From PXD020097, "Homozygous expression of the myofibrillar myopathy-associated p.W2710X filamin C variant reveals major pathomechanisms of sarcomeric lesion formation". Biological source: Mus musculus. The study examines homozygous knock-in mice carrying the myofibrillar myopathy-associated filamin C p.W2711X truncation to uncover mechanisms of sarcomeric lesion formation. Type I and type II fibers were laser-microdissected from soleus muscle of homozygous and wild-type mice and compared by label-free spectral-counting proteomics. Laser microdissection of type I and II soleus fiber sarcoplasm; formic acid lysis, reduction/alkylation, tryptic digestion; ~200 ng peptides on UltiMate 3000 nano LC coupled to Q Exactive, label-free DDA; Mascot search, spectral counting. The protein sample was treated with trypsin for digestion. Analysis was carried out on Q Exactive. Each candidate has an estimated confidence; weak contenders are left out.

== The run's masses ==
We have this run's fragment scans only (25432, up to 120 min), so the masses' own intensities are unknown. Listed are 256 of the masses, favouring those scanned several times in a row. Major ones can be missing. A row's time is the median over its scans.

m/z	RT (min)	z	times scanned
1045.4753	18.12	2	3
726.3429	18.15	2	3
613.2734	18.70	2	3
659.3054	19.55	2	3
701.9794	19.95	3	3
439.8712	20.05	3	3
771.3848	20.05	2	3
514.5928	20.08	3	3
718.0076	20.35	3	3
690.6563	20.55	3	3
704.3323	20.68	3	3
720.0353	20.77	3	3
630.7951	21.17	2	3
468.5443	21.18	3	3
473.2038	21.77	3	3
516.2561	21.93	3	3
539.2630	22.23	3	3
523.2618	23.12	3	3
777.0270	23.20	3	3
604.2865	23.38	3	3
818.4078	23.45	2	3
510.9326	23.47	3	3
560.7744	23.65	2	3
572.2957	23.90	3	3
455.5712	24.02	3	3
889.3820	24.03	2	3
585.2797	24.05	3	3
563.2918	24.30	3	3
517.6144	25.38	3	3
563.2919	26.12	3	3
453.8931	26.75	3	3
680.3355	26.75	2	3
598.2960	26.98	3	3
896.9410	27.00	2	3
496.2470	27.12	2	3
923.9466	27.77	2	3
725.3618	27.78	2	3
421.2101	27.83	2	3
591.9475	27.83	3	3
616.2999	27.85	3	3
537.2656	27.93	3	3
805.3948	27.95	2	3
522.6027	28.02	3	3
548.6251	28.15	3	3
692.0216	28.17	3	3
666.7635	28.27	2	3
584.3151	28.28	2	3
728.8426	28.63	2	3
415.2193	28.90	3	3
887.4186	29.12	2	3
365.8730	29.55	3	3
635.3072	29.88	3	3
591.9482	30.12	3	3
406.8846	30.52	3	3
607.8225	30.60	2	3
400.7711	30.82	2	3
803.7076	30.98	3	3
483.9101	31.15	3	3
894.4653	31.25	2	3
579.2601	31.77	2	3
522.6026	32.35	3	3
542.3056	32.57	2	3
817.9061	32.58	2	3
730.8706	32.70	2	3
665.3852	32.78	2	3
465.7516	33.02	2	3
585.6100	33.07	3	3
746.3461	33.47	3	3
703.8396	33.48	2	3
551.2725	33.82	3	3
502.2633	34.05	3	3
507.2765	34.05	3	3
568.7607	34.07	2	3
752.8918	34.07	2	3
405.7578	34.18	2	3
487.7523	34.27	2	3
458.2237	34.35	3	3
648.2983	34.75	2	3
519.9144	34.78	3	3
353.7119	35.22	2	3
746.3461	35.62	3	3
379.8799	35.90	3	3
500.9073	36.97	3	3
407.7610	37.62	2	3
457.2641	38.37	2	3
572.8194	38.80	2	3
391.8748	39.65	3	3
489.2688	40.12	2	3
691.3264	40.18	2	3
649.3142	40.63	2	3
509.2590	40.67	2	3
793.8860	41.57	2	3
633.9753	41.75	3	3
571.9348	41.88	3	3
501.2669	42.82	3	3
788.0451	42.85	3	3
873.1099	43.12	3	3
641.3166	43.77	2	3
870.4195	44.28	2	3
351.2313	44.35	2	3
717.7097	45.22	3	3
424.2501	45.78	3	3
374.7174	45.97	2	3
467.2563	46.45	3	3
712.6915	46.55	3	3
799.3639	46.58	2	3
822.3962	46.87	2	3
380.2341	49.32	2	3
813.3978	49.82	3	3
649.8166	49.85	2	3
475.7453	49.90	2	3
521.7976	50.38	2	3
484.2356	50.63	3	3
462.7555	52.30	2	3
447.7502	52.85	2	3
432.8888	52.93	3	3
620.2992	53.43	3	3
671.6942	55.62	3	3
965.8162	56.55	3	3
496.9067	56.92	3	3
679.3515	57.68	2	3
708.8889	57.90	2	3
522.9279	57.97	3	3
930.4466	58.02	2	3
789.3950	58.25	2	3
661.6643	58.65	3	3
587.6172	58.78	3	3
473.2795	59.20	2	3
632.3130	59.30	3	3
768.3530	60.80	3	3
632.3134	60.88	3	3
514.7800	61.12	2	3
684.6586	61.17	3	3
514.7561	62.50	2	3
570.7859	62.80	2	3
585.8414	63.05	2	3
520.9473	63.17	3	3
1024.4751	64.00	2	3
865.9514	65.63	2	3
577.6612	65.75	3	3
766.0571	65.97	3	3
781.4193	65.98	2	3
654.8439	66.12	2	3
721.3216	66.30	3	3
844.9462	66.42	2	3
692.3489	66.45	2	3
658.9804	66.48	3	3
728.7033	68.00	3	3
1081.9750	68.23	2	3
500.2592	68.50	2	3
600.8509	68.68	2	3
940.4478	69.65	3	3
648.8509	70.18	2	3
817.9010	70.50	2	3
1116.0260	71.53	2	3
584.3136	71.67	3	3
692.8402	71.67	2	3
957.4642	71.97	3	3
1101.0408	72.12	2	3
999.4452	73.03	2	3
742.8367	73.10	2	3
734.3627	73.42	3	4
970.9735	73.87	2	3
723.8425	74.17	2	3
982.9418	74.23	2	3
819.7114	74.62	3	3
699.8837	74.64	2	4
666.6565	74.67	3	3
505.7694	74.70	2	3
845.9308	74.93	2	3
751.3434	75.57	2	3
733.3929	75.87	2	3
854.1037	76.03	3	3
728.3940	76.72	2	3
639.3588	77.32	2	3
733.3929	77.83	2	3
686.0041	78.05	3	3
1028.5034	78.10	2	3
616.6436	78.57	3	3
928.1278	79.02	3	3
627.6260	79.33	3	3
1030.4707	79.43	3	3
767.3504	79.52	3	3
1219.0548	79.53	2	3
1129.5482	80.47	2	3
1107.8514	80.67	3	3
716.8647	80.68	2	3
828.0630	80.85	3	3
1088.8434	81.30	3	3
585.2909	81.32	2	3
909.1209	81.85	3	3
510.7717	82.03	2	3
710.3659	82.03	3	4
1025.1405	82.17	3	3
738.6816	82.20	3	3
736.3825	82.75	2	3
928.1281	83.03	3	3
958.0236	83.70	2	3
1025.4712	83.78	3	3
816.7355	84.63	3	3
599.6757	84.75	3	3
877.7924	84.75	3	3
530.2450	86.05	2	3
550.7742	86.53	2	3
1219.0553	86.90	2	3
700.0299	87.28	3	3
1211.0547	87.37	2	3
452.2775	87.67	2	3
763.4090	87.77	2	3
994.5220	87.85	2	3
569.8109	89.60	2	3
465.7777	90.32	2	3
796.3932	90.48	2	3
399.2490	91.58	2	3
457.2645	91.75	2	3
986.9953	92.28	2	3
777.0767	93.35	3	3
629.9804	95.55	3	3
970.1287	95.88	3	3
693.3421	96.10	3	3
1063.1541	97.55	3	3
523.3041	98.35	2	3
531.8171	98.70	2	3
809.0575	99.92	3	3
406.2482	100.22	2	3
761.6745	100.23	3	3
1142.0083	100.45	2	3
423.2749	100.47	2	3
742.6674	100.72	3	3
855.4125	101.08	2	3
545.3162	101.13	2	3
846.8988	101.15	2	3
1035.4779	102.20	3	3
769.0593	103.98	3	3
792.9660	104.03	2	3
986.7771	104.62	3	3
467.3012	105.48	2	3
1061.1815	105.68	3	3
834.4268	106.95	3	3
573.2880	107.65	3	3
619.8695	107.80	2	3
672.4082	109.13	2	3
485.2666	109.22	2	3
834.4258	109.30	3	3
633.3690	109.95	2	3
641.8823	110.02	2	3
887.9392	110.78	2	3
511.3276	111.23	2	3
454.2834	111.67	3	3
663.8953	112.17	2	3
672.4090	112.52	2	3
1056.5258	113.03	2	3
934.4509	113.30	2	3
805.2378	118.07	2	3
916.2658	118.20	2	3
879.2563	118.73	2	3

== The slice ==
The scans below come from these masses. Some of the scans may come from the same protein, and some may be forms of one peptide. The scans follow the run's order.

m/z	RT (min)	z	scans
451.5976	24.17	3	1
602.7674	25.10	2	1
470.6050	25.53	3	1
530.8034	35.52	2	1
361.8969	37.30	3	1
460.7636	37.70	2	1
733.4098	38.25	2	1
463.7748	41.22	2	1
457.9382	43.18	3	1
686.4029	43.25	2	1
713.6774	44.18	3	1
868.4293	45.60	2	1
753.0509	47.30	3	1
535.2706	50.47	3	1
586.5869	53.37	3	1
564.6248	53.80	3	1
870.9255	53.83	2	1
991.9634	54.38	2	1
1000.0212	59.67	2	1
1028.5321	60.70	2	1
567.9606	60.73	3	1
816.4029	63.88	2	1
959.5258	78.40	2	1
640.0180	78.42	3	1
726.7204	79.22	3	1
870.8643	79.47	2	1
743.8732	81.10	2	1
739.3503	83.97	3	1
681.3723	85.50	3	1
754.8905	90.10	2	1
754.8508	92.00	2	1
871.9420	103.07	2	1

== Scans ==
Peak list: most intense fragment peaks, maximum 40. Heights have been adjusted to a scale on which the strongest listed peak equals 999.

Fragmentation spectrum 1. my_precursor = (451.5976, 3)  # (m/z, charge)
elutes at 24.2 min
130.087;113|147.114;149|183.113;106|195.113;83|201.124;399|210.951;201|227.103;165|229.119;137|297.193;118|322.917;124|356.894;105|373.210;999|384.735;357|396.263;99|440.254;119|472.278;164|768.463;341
Proposed peptides:
- KVEVEPAKVPEK (0.90)
Peak labels:
y3 373.210
internal-VE-CO 201.124
y7++ 384.735
y7 768.463
internal-EP 227.103
y4 472.278
y1 147.114
internal-VE 229.119
y8-H2O++ 440.254
internal-PAK 297.193
y1-NH3 130.087
internal-PAKV 396.263

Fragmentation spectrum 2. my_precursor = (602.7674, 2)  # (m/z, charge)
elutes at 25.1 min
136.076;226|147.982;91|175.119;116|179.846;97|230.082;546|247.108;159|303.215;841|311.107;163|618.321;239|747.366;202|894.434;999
Proposed peptides:
- YM[Oxidation]FEAEDKR (0.99)
Peak labels:
y7 894.434
y2 303.215
y5 618.321
immonium Y 136.076
y6 747.366
b2 311.107
b2-CH4SO 247.108
y1 175.119

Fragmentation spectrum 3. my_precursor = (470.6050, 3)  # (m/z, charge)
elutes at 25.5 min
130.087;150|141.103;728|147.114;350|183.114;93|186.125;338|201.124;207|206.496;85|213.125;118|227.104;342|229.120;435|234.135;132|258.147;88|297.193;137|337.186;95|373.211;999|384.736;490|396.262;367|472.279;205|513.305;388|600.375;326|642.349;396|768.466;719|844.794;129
Against scan 1, the neutral mass is about 57.02 Da heavier. The peaks in common include scan 1's y1, y3, y4, y7 and y7++.
Proposed peptides:
- [Carbamidomethyl]-KVEVEPAKVPEK (0.70)
- K[Carbamidomethyl]VEVEPAKVPEK (0.15)
The fragments leave the site open.
Peak labels, taking the likeliest candidate:
y3 373.211
y7 768.466
y7++ 384.736
internal-VE 229.120
b5 642.349
b4 513.305
internal-PAKV 396.262
y1 147.114
internal-EP 227.104
b1 186.125
y5 600.375
internal-VE-CO 201.124
y4 472.279
y1-NH3 130.087
internal-PAK 297.193
y2-H2O 258.147

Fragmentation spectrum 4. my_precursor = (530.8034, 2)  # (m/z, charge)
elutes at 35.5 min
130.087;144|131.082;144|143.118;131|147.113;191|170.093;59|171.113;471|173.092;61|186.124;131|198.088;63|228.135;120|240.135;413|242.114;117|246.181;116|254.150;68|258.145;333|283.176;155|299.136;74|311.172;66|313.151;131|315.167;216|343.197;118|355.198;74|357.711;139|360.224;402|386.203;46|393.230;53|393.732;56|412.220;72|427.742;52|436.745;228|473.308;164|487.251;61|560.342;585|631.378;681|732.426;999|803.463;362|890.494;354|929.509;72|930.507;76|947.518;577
Proposed peptides:
- LGSATASINVK (0.99)
Peak labels:
y7 732.426
y6 631.378
y5 560.342
y10 947.518
b2 171.113
b3-H2O 240.135
y3 360.224
y8 803.463
y9 890.494
b3 258.145
y9-H2O++ 436.745
internal-SIN 315.167
y1 147.113
y4 473.308
y1-NH3 130.087
y7-H2O++ 357.711
a2 143.118
internal-IN 228.135
y3-NH3 343.197
y2 246.181
y10-H2O iso1 930.507
b5-H2O 412.220
y10-H2O 929.509
b4-H2O 311.172
internal-AT 173.092
y8-H2O++ 393.230
internal-ASIN 386.203

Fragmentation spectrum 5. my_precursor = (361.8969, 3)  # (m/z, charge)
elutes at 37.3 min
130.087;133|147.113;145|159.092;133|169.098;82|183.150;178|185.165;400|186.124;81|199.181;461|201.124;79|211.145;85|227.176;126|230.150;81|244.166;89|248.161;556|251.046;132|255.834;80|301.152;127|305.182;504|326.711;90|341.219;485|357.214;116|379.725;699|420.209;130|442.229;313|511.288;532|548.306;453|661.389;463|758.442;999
Proposed peptides:
- IIVPLKD[Carbamidomethyl]TK (0.70)
- something unlisted (0.30)
Peak labels:
y6 758.442
y6++ 379.725
y2 248.161
internal-PLKD[Carbamidomethyl] 511.288
y5 661.389
a2 199.181
y4 548.306
internal-PL-CO 183.150
y1 147.113
y1-NH3 130.087
y3 420.209
internal-KD[Carbamidomethyl] 301.152
b2 227.176
internal-PL 211.145
y2-H2O 230.150

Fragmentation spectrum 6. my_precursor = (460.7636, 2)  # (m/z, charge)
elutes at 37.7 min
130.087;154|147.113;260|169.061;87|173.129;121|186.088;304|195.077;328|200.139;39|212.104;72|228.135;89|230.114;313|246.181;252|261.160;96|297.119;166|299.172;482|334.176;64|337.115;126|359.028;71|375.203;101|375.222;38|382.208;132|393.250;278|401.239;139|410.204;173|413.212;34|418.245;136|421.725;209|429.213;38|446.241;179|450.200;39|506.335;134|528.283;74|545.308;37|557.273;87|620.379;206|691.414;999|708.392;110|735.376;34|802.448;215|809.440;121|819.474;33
Proposed peptides:
- TQANLFVK (0.99)
Peak labels:
y6 691.414
internal-ANL 299.172
b2 230.114
internal-AN 186.088
y3 393.250
y1 147.113
y2 246.181
y7-NH3 802.448
y5 620.379
internal-ANLF 446.241
y1-NH3 130.087
y4 506.335
internal-NLF 375.203
internal-LF 261.160
internal-NL 228.135
b5 528.283
b2-H2O 212.104
internal-NL-CO 200.139
y7 819.474

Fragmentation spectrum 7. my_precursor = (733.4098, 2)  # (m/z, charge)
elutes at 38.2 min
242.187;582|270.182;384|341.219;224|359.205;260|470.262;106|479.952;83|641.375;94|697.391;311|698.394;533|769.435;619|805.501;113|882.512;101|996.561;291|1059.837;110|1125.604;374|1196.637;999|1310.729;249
Proposed peptides:
- [Carbamidomethyl]-VLAENLAGPGKPSR (0.70)
- something unlisted (0.30)
Peak labels:
y12 1196.637
y8 769.435
a2 242.187
y7 698.394
b2 270.182
y11 1125.604
b6 697.391
y10 996.561
y3 359.205
b3 341.219
b4 470.262
y9 882.512
y6 641.375

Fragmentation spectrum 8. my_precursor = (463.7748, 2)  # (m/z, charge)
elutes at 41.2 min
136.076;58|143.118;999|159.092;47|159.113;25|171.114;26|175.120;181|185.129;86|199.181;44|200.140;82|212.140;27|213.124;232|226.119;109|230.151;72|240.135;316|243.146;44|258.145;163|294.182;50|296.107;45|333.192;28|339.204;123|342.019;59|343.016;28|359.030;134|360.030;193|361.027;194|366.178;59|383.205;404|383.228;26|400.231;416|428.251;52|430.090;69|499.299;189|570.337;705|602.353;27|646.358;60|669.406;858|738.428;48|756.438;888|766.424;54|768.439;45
Proposed peptides:
- [Carbamidomethyl]-LSVAVPQR (0.85)
- something unlisted (0.15)
Peak labels:
a1 143.118
y7 756.438
y6 669.406
y5 570.337
y3 400.231
y3-NH3 383.205
b2-H2O 240.135
y4 499.299
y1 175.120
b2 258.145
b3-H2O 339.204
internal-PQ 226.119
a2 230.151
b4 428.251
y7-H2O 738.428
b1 171.114

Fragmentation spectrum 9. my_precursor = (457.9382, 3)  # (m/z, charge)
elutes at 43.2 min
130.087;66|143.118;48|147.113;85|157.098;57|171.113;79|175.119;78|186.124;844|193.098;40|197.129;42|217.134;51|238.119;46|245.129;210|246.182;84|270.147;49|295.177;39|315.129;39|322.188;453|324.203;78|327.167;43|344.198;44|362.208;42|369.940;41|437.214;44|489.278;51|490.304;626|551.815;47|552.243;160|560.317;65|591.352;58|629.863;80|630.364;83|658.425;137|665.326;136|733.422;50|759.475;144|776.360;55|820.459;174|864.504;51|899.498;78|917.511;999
Proposed peptides:
- IGVGKPSAATPFVK (0.99)
Peak labels:
y9 917.511
internal-GK 186.124
y4 490.304
internal-PF 245.129
y8 820.459
y1 147.113
y2 246.182
y13++ iso1 630.364
y13++ 629.863
b2 171.113
y9-H2O 899.498
y1-NH3 130.087
y5 591.352
internal-GV 157.098
b10-H2O 864.504
internal-PF-CO 217.134
y7 733.422
internal-ATP 270.147
a2 143.118
y11++ 551.815
internal-PFV 344.198
internal-PSAA 327.167
y3++ 197.129

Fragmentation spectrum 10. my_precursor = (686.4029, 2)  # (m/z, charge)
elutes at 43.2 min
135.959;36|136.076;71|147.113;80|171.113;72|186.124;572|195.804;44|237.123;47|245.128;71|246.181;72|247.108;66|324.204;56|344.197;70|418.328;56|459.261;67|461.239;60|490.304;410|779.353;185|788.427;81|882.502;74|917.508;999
Same neutral mass as scan 9, in a different charge state and at about the same time. Shared peaks include that scan's b2, y1, y2, y4 and y9.
Proposed peptides:
- IGVGKPSAATPFVK (0.90)
Peak labels:
y9 917.508
internal-GK 186.124
y4 490.304
y1 147.113
b10 882.502
y2 246.181
b2 171.113
internal-PF 245.128
internal-PFV 344.197
y9++ 459.261

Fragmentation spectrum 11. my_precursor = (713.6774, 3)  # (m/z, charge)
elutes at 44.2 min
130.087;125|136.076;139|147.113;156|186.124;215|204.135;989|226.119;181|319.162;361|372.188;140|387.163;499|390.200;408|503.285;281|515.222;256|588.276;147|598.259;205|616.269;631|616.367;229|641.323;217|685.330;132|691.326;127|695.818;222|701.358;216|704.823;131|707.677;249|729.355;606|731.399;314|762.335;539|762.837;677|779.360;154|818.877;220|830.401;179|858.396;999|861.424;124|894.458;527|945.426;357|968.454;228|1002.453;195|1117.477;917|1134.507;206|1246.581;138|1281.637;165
Proposed peptides:
- RDDQTLESGDKYDIIADGK (0.99)
Peak labels:
b7 858.396
y2 204.135
b10 1117.477
b13++ iso1 762.837
b5 616.269
b6 729.355
b13++ 762.335
y8 894.458
b3 387.163
y4 390.200
y3 319.162
b8 945.426
y7 731.399
y5 503.285
b4 515.222
precursor-H2O+++ 707.677
y6 616.367
b17++ 968.454
b12-H2O++ 695.818
b14++ 818.877
y12++ 641.323
a6 701.358
y2-H2O 186.124
b5-H2O 598.259
b9 1002.453
a7 830.401
y12 1281.637
y1 147.113
a5 588.276
y4-H2O 372.188
immonium Y 136.076
b12++ 704.823
y1-NH3 130.087

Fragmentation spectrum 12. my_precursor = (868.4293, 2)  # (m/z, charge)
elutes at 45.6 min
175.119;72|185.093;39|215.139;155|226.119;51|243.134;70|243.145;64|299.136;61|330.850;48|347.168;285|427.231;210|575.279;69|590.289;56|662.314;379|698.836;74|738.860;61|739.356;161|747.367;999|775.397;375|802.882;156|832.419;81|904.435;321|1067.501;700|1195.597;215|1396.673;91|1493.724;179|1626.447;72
Proposed peptides:
- LEPSNKYEISIDGDR (0.99)
Peak labels:
y13++ 747.367
y9 1067.501
y6 662.314
y7 775.397
y8 904.435
y3 347.168
y10 1195.597
internal-PSNK 427.231
y13 1493.724
y14-H2O++ 802.882
a2 215.139
y12 1396.673
b7 832.419
y12++ 698.836
y1 175.119
b2 243.134
y5 575.279
internal-NK 243.145
y13-NH3++ 738.860
internal-PSN 299.136
internal-PS 185.093

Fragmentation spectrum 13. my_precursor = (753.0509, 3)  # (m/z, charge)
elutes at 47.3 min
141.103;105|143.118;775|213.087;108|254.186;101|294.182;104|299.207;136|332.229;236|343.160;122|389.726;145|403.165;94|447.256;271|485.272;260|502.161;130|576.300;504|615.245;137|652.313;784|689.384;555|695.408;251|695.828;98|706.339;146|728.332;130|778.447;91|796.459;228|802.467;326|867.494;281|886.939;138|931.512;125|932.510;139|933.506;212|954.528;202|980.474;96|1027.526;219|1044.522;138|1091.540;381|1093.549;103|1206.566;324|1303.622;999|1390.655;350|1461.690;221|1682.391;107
Proposed peptides:
- [Carbamidomethyl]-LKGEPLTASPDC[Carbamidomethyl]EIIEDGKK (0.65)
- LK[Carbamidomethyl]GEPLTASPDC[Carbamidomethyl]EIIEDGKK (0.05)
- something unlisted (0.30)
The fragments leave the site open.
Peak labels, taking the likeliest candidate:
y11 1303.622
y11++ 652.313
a1 143.118
y6 689.384
y5 576.300
y9 1091.540
y12 1390.655
y7 802.467
y10 1206.566
b8 867.494
y4 447.256
b4 485.272
b6 695.408
y3 332.229
b7 796.459
y13 1461.690
b9 954.528
b7-H2O++ 389.726
y8 iso1 932.510
y16++ 886.939
internal-PDC[Carbamidomethyl]EI 615.245
b2 299.207
internal-PDC[Carbamidomethyl]E 502.161
internal-PDC[Carbamidomethyl]EII 728.332
y8 931.512
internal-PD 213.087
b2-H2O++ 141.103
y12++ 695.828
internal-C[Carbamidomethyl]EI 403.165
b7-H2O 778.447

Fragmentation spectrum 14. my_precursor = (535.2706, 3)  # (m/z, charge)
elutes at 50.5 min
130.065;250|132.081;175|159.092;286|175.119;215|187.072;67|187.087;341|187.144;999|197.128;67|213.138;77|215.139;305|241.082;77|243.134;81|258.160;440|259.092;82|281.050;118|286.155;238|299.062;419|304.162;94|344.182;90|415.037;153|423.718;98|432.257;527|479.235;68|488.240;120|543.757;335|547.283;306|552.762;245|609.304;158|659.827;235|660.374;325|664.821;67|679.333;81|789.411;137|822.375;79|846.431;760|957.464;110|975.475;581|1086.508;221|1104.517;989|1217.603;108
Proposed peptides:
- VWTIEEGELDKER (0.99)
Peak labels:
internal-TI-CO 187.144
y9 1104.517
y7 846.431
y8 975.475
y3 432.257
a2 258.160
y9-H2O++ 543.757
y5 660.374
y4 547.283
internal-TI 215.139
immonium W 159.092
y9++ 552.762
b2 286.155
y11++ 659.827
y9-H2O 1086.508
y1 175.119
y10++ 609.304
y6 789.411
y8++ 488.240
y8-H2O 957.464
y10 1217.603
y7++ 423.718
y2 304.162
internal-TIE 344.182
internal-EE 259.092
internal-IE 243.134
internal-EE-H2O 241.082
y8-H2O++ 479.235
internal-EG 187.072
internal-TI-H2O 197.128

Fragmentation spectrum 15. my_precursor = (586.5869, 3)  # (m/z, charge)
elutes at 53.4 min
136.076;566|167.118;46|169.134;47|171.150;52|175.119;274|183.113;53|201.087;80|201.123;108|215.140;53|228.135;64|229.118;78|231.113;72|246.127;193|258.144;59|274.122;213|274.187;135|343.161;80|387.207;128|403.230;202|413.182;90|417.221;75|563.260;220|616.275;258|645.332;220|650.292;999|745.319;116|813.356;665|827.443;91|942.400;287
Proposed peptides:
- C[Carbamidomethyl]LLNDEAEYSC[Carbamidomethyl]EVR (0.99)
Peak labels:
y5 650.292
y6 813.356
immonium Y 136.076
y7 942.400
y1 175.119
b5 616.275
y4 563.260
b2 274.122
y3 403.230
a2 246.127
y2 274.187
b3 387.207
b6 745.319
internal-EV-CO 201.123
internal-LND 343.161
internal-EA 201.087
internal-EV 229.118
internal-LN 228.135

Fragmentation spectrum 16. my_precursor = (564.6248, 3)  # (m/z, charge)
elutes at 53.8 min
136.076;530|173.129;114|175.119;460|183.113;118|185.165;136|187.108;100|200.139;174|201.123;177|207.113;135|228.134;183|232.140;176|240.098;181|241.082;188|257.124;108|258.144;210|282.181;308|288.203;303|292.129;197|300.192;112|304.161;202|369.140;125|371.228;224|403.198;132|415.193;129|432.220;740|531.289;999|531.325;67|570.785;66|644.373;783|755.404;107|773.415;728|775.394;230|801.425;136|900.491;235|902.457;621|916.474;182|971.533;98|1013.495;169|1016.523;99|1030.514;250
Proposed peptides:
- ISVAYQQEELVQER (0.99)
Peak labels:
y4 531.289
y5 644.373
y3 432.220
y6 773.415
y7 902.457
immonium Y 136.076
y1 175.119
b3-H2O 282.181
y8 1030.514
b4 371.228
internal-SVA 258.144
y2 304.161
internal-YQ 292.129
internal-VQ 228.134
b2 201.123
internal-VQ-CO 200.139
y8-NH3 1013.495
y3-NH3 415.193
b2-H2O 183.113
a2 173.129
b3 300.192
internal-QQ 257.124
y6-H2O 755.404
internal-SV 187.108
y9-H2O++ 570.785

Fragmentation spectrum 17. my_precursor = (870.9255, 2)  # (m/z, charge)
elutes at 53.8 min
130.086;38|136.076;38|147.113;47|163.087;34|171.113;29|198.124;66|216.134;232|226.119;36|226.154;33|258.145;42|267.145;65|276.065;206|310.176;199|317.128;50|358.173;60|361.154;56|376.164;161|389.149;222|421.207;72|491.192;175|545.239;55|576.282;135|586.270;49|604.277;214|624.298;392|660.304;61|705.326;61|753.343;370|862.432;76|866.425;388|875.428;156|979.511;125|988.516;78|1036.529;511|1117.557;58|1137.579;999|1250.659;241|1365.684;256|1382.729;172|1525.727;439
Proposed peptides:
- SKC[Carbamidomethyl]DITGLIEGQEYK (0.99)
Peak labels:
y10 1137.579
y9 1036.529
y13 1525.727
y5 624.298
y7 866.425
y6 753.343
y12 1365.684
y11 1250.659
b2 216.134
internal-C[Carbamidomethyl]DI 389.149
b5 604.277
internal-C[Carbamidomethyl]D 276.065
y2 310.176
b4 491.192
b3 376.164
b8 875.428
a5 576.282
y8 979.511
b9 988.516
y3-H2O 421.207
b2-H2O 198.124
b6 705.326
b10 1117.557
b5-H2O 586.270
y1 147.113
immonium Y 136.076
y1-NH3 130.086
internal-GL 171.113

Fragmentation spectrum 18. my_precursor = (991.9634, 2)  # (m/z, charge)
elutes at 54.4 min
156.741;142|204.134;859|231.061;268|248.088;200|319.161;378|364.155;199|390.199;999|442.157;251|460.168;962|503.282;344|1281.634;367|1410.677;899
Against scan 11, the neutral mass is about 156.10 Da lighter. Recurring here: scan 11's y2, y3, y4, y5 and y12. Moved by the same mass: that scan's b3 to 231.061 (b2 here), b5 to 460.168 (b4 here).
Proposed peptides:
- DDQTLESGDKYDIIADGK (0.90)
Peak labels:
y4 390.199
b4 460.168
y13 1410.677
y2 204.134
y3 319.161
y12 1281.634
y5 503.282
b2 231.061
b4-H2O 442.157

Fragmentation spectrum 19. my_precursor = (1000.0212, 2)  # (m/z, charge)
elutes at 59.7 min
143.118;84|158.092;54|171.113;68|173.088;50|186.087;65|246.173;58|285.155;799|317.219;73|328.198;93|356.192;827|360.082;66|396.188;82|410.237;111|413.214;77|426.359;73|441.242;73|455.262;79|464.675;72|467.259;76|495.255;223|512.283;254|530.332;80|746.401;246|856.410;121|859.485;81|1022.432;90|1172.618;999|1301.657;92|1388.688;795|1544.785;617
Proposed peptides:
- AVNAVGVSEPSEISENVVAK (0.99)
Peak labels:
y11 1172.618
b4 356.192
b3 285.155
y13 1388.688
y15 1544.785
b6 512.283
y7 746.401
b6-NH3 495.255
a4 328.198
y12 1301.657
a2 143.118
y8 859.485
y5 530.332
b5 455.262
y3 317.219
b2 171.113
internal-NA 186.087
internal-NA-CO 158.092

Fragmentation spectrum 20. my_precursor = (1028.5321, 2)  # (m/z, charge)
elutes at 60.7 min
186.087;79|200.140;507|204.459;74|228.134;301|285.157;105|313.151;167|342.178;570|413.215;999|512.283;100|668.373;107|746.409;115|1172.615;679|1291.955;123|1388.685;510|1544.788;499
Proposed peptides:
- [Carbamidomethyl]-AVNAVGVSEPSEISENVVAK (0.40)
- something unlisted (0.60)
Peak labels:
b4 413.215
y11 1172.615
b3 342.178
y13 1388.685
a2 200.140
y15 1544.788
b2 228.134
y7 746.409
b7 668.373
internal-VNA 285.157
b5 512.283
internal-NA 186.087

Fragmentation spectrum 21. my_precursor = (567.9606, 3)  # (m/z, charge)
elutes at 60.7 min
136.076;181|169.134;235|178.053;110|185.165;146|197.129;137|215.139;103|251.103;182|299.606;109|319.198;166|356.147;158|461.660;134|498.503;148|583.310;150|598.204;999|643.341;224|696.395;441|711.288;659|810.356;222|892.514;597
Proposed peptides:
- [Carbamidomethyl]-C[Carbamidomethyl]NEHLVPVLTYTAK (0.25)
- C[Carbamidomethyl]NEH[Carbamidomethyl]LVPVLTYTAK (0.10)
- something unlisted (0.65)
The fragments leave the site open.
Peak labels, taking the likeliest candidate:
b4 598.204
b5 711.288
y8 892.514
y6 696.395
internal-VP-CO 169.134
b6 810.356
immonium Y 136.076
y3 319.198
b5++ 356.147
y5 583.310
internal-VP 197.129
b4++ 299.606
internal-LT 215.139

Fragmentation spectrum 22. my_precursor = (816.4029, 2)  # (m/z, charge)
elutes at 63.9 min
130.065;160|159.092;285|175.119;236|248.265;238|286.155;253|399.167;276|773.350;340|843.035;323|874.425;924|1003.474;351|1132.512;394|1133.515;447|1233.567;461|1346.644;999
Proposed peptides:
- VWTIEEGELDK[Formyl]ER (0.35)
- something unlisted (0.65)
Peak labels:
y11 1346.644
y7 874.425
y9 iso1 1133.515
y9 1132.512
y8 1003.474
immonium W 159.092
b2 286.155
y1 175.119

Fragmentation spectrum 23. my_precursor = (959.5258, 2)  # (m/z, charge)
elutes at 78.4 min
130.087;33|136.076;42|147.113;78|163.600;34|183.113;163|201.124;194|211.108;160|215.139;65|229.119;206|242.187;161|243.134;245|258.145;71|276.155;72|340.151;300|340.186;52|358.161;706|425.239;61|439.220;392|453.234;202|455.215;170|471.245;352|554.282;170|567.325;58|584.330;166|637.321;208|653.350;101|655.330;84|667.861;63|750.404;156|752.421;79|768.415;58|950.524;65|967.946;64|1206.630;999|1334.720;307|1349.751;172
Proposed peptides:
- EVELLKPIEDVTIYEK (0.99)
Peak labels:
y10 1206.630
b3 358.161
y3 439.220
b4 471.245
y11 1334.720
b3-H2O 340.151
internal-EL 243.134
b2 229.119
b4-H2O 453.234
a2 201.124
internal-PIED 455.215
internal-PIEDV 554.282
b5 584.330
internal-LK 242.187
b2-H2O 211.108
y5 653.350
internal-PIEDVT 655.330
y6 752.421
y1 147.113
y2 276.155
y2-H2O 258.145
precursor-H2O++ 950.524
internal-TI 215.139
y11++ 667.861
internal-PIE 340.186
immonium Y 136.076
y1-NH3 130.087

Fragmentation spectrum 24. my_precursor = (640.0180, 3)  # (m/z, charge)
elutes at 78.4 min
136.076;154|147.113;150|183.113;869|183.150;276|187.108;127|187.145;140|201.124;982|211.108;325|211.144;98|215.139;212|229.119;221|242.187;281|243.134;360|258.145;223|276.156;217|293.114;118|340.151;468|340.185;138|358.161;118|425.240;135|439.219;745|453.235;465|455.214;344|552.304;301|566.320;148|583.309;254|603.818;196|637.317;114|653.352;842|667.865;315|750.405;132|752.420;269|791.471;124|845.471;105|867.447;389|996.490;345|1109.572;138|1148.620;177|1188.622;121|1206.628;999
The same neutral mass as scan 23, at another charge and at about the same time. Recurring here: that scan's b3, y1, y2, y3, y5, y6, y10 and y11++.
Proposed peptides:
- EVELLKPIEDVTIYEK (0.99)
Peak labels:
y10 1206.628
a2 201.124
y5 653.352
y3 439.219
b3-H2O 340.151
b4-H2O 453.235
y7 867.447
internal-EL 243.134
y8 996.490
internal-PIED 455.214
b2-H2O 211.108
y11++ 667.865
y4 552.304
internal-LK 242.187
internal-PI-CO 183.150
y6 752.420
y2-H2O 258.145
b2 229.119
y2 276.156
internal-TI 215.139
y10++ 603.818
b10-H2O 1148.620
immonium Y 136.076
y1 147.113
b5-H2O 566.320
internal-TI-CO 187.145
internal-PIE 340.185
y9 1109.572
b7-H2O 791.471
y10-H2O 1188.622
b3 358.161
internal-YE 293.114
y14++ 845.471
internal-PI 211.144

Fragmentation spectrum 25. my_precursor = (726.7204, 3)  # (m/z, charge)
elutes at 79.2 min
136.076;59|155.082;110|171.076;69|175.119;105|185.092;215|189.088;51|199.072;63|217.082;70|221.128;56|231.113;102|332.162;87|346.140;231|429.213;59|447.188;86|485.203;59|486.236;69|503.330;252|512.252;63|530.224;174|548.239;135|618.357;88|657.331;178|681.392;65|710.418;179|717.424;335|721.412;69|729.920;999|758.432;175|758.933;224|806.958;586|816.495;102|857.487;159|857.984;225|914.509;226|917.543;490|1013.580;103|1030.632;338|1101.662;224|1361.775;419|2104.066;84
Proposed peptides:
- DTFTTPGPPYALTVVDVTKR (0.99)
Peak labels:
y13++ 729.920
y15++ 806.958
y8 917.543
y12 1361.775
y9 1030.632
y6 717.424
y4 503.330
b3-H2O 346.140
y16++ iso1 857.984
y10 1101.662
y14++ iso1 758.933
y14++ 758.432
y16++ 857.487
b5-H2O 548.239
internal-PG 155.082
y1 175.119
y7 816.495
y5 618.357
internal-PYA 332.162
b4-H2O 447.188
b2 217.082
y13-NH3++ 721.412
y12++ 681.392
internal-PGPPY 512.252
b2-H2O 199.072
internal-PPYA 429.213
immonium Y 136.076
a2 189.088

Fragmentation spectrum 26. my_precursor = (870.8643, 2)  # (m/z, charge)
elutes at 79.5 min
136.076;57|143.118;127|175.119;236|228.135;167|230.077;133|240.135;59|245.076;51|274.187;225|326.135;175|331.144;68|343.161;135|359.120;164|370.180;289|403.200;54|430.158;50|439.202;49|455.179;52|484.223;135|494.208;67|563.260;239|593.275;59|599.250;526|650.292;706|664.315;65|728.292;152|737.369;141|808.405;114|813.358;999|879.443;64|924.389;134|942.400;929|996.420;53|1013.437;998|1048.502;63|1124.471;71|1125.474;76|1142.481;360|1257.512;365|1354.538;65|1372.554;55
Compared with scan 15, the neutral mass is about 17.02 Da lighter. Recurring here: scan 15's y1, y2, y4, y5, y6 and y7. Moved by the same mass: scan 15's b5 to 599.250, b6 to 728.292.
Proposed peptides:
- C[Carbamidomethyl]LLN[Ammonia-loss]DEAEYSC[Carbamidomethyl]EVR (0.60)
- something unlisted (0.40)
Peak labels:
y6 813.358
y8 1013.437
y7 942.400
y5 650.292
b5 599.250
y10 1257.512
y9 1142.481
y4 563.260
y1 175.119
y2 274.187
internal-LN[Ammonia-loss]D 326.135
b6 728.292
b4 484.223
y7-H2O 924.389
y9-H2O iso1 1125.474
y9-H2O 1124.471
immonium Y 136.076
internal-LN[Ammonia-loss]DE 455.179
internal-DE 245.076

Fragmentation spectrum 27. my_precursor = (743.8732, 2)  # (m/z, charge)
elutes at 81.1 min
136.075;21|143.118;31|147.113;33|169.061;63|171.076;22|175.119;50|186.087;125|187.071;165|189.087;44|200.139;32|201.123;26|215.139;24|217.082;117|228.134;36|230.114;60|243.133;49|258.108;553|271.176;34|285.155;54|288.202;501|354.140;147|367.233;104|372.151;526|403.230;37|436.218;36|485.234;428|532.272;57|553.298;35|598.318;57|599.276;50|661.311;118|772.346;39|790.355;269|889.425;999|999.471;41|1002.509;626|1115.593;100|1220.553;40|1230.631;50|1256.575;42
Proposed peptides:
- [Formyl]-SAANLIVEEEDLR (0.90)
Peak labels:
y7 889.425
y8 1002.509
b3 258.108
b4 372.151
y2 288.202
b5 485.234
y6 790.355
b2 187.071
b4-H2O 354.140
internal-AN 186.087
y5 661.311
y9 1115.593
b2-H2O 169.061
a3 230.114
y4 532.272
b6 598.318
y1 175.119
y6-H2O 772.346
y3 403.230
internal-NL 228.134
y2-NH3 271.176
internal-NL-CO 200.139

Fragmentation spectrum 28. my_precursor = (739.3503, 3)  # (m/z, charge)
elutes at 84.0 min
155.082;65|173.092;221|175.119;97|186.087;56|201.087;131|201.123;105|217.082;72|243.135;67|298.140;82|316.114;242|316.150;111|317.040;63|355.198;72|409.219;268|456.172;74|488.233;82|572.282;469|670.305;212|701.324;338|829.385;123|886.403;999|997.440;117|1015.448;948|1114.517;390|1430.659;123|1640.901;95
Proposed peptides:
- AEDLSATVTDVVEGQEYSFR (0.99)
Peak labels:
y7 886.403
y8 1015.448
y4 572.282
y9 1114.517
y5 701.324
y3 409.219
b3 316.114
a2 173.092
b7-H2O 670.305
b2 201.087
y6 829.385
y8-H2O 997.440
internal-DLS 316.150
internal-LS 201.123
y1 175.119
internal-DLS-H2O 298.140
internal-TD 217.082
internal-GQ 186.087

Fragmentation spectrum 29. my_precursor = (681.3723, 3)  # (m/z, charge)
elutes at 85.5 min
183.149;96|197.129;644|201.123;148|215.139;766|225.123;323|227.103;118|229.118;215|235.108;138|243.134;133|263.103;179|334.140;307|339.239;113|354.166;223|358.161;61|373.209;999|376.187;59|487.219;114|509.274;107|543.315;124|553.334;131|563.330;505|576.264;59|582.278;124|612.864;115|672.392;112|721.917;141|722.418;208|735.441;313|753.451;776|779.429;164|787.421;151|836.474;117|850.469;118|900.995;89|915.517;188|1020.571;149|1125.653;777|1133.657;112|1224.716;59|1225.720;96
Proposed peptides:
- EIELDFAVPLKDVTVPEK (0.99)
Peak labels:
y3 373.209
y10 1125.653
a2 215.139
internal-VP 197.129
y10++ 563.330
b2-H2O 225.123
internal-DFA 334.140
b3-H2O 354.166
y13++ iso1 722.418
y8 915.517
internal-DF 263.103
y14++ 779.429
y7 787.421
internal-VT 201.123
y13++ 721.917
internal-DF-CO 235.108
b2 243.134
internal-PLKDV 553.334
b5-H2O 582.278
internal-PE 227.103
y11++ 612.864
internal-PLK 339.239
y6 672.392
internal-ELD 358.161
internal-LDF 376.187
y11 1224.716
Likely co-fragmented peptide: VELGIDLLAYGAK (2+), giving b2 229.118, y5 509.274, y7 735.441, y8 850.469, y10 1020.571, y11 1133.657

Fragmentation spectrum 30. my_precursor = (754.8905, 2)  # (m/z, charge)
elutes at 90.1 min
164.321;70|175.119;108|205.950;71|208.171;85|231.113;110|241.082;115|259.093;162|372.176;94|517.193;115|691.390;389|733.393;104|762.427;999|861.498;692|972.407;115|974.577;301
Proposed peptides:
- EFEELVAFIQQR (0.85)
- something unlisted (0.15)
Peak labels:
y6 762.427
y7 861.498
y5 691.390
y8 974.577
internal-EE 259.093
internal-EE-H2O 241.082
b4-H2O 517.193
y1 175.119
internal-EEL 372.176

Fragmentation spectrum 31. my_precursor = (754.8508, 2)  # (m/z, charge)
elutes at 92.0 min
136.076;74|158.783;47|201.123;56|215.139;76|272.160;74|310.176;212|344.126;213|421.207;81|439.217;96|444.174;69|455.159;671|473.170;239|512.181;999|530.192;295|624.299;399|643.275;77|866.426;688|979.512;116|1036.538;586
Relative to scan 17, the neutral mass is about 232.15 Da lighter. Shared peaks include scan 17's y2, y5, y7, y8 and y9. Moved by the same mass: scan 17's b6 to 473.170 (b4 here), b8 to 643.275 (b6 here).
Proposed peptides:
- C[Pyro-carbamidomethyl]DITGLIEGQEYK (0.70)
- something unlisted (0.30)
Peak labels:
b5-H2O 512.181
y7 866.426
b4-H2O 455.159
y9 1036.538
y5 624.299
b5 530.192
b4 473.170
a3 344.126
y2 310.176
y8 979.512
y3 439.217
y3-H2O 421.207
b6 643.275
internal-IT 215.139
internal-ITG 272.160
immonium Y 136.076
internal-EGQE 444.174

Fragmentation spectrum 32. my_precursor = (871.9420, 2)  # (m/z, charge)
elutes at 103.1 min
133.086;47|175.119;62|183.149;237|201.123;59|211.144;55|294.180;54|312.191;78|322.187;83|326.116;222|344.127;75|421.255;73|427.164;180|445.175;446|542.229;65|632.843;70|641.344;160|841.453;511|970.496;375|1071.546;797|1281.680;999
Proposed peptides:
- C[Carbamidomethyl]TVTPLTEGSLYVFR (0.99)
Peak labels:
y11 1281.680
y9 1071.546
y7 841.453
y8 970.496
internal-PL-CO 183.149
y11++ 641.344
y2 322.187
internal-TPL 312.191
y3 421.255
y1 175.119
internal-TV 201.123
internal-PL 211.144
internal-TPL-H2O 294.180

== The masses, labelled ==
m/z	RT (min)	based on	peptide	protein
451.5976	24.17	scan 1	KVEVEPAKVPEK	Ttn
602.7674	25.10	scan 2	YM[Oxidation]FEAEDKR	Ttn
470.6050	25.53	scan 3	[Carbamidomethyl]-KVEVEPAKVPEK (site uncertain)	Ttn
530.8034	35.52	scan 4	LGSATASINVK	Ttn
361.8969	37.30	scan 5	IIVPLKD[Carbamidomethyl]TK (uncertain)	Ttn, if the peptide is right
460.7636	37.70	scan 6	TQANLFVK	Ttn
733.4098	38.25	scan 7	[Carbamidomethyl]-VLAENLAGPGKPSR (uncertain)	Ttn, if the peptide is right
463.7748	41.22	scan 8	[Carbamidomethyl]-LSVAVPQR	Ttn
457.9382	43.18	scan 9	IGVGKPSAATPFVK	Ttn
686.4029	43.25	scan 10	IGVGKPSAATPFVK	Ttn
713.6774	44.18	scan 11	RDDQTLESGDKYDIIADGK	Ttn
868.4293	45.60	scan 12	LEPSNKYEISIDGDR	Ttn
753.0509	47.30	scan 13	[Carbamidomethyl]-LKGEPLTASPDC[Carbamidomethyl]EIIEDGKK (uncertain)	Ttn, if the peptide is right
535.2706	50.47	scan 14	VWTIEEGELDKER	Ttn
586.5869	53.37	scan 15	C[Carbamidomethyl]LLNDEAEYSC[Carbamidomethyl]EVR	Ttn
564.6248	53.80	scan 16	ISVAYQQEELVQER	Ttn
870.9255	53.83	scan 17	SKC[Carbamidomethyl]DITGLIEGQEYK	Ttn
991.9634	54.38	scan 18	DDQTLESGDKYDIIADGK	Ttn
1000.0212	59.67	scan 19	AVNAVGVSEPSEISENVVAK	Ttn
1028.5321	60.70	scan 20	[Carbamidomethyl]-AVNAVGVSEPSEISENVVAK (only a guess)	Ttn, if the peptide is right
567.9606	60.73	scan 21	[Carbamidomethyl]-C[Carbamidomethyl]NEHLVPVLTYTAK (only a guess)	Ttn, if the peptide is right
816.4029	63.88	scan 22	VWTIEEGELDK[Formyl]ER (only a guess)	Ttn, if the peptide is right
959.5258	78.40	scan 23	EVELLKPIEDVTIYEK	Ttn
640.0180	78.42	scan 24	EVELLKPIEDVTIYEK	Ttn
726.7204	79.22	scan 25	DTFTTPGPPYALTVVDVTKR	Ttn
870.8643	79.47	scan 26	C[Carbamidomethyl]LLN[Ammonia-loss]DEAEYSC[Carbamidomethyl]EVR (uncertain)	Ttn, if the peptide is right
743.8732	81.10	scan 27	[Formyl]-SAANLIVEEEDLR	Ttn
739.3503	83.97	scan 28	AEDLSATVTDVVEGQEYSFR	Ttn
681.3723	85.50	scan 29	EIELDFAVPLKDVTVPEK	Ttn
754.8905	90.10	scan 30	EFEELVAFIQQR	Ttn
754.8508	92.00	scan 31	C[Pyro-carbamidomethyl]DITGLIEGQEYK (uncertain)	Ttn, if the peptide is right
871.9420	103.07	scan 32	C[Carbamidomethyl]TVTPLTEGSLYVFR	Ttn

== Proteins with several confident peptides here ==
- Scans 1, 2, 3, 4, 6, 8, 9, 10, 11, 12, 14, 15, 16, 17, 18, 19, 23, 24, 25, 27, 28, 29, 30 and 32: 21 peptides of Titin (Ttn, A2ASS6). These scans cover residues 9526-9537, 9585-9599, 10356-10363, 10424-10435, 11285-11298, 13185-13200, 13272-13289, 13698-13706, 14063-14070, 14224-14237, 14375-14393, 14512-14524, 15034-15053, 15060-15073, 15931-15945, 15968-15987, 16151-16170, 16254-16264, 16926-16938 and 17041-17055 of its 35213 residues. Scans 5, 7, 13, 20, 21, 22, 26 and 31 may belong here too.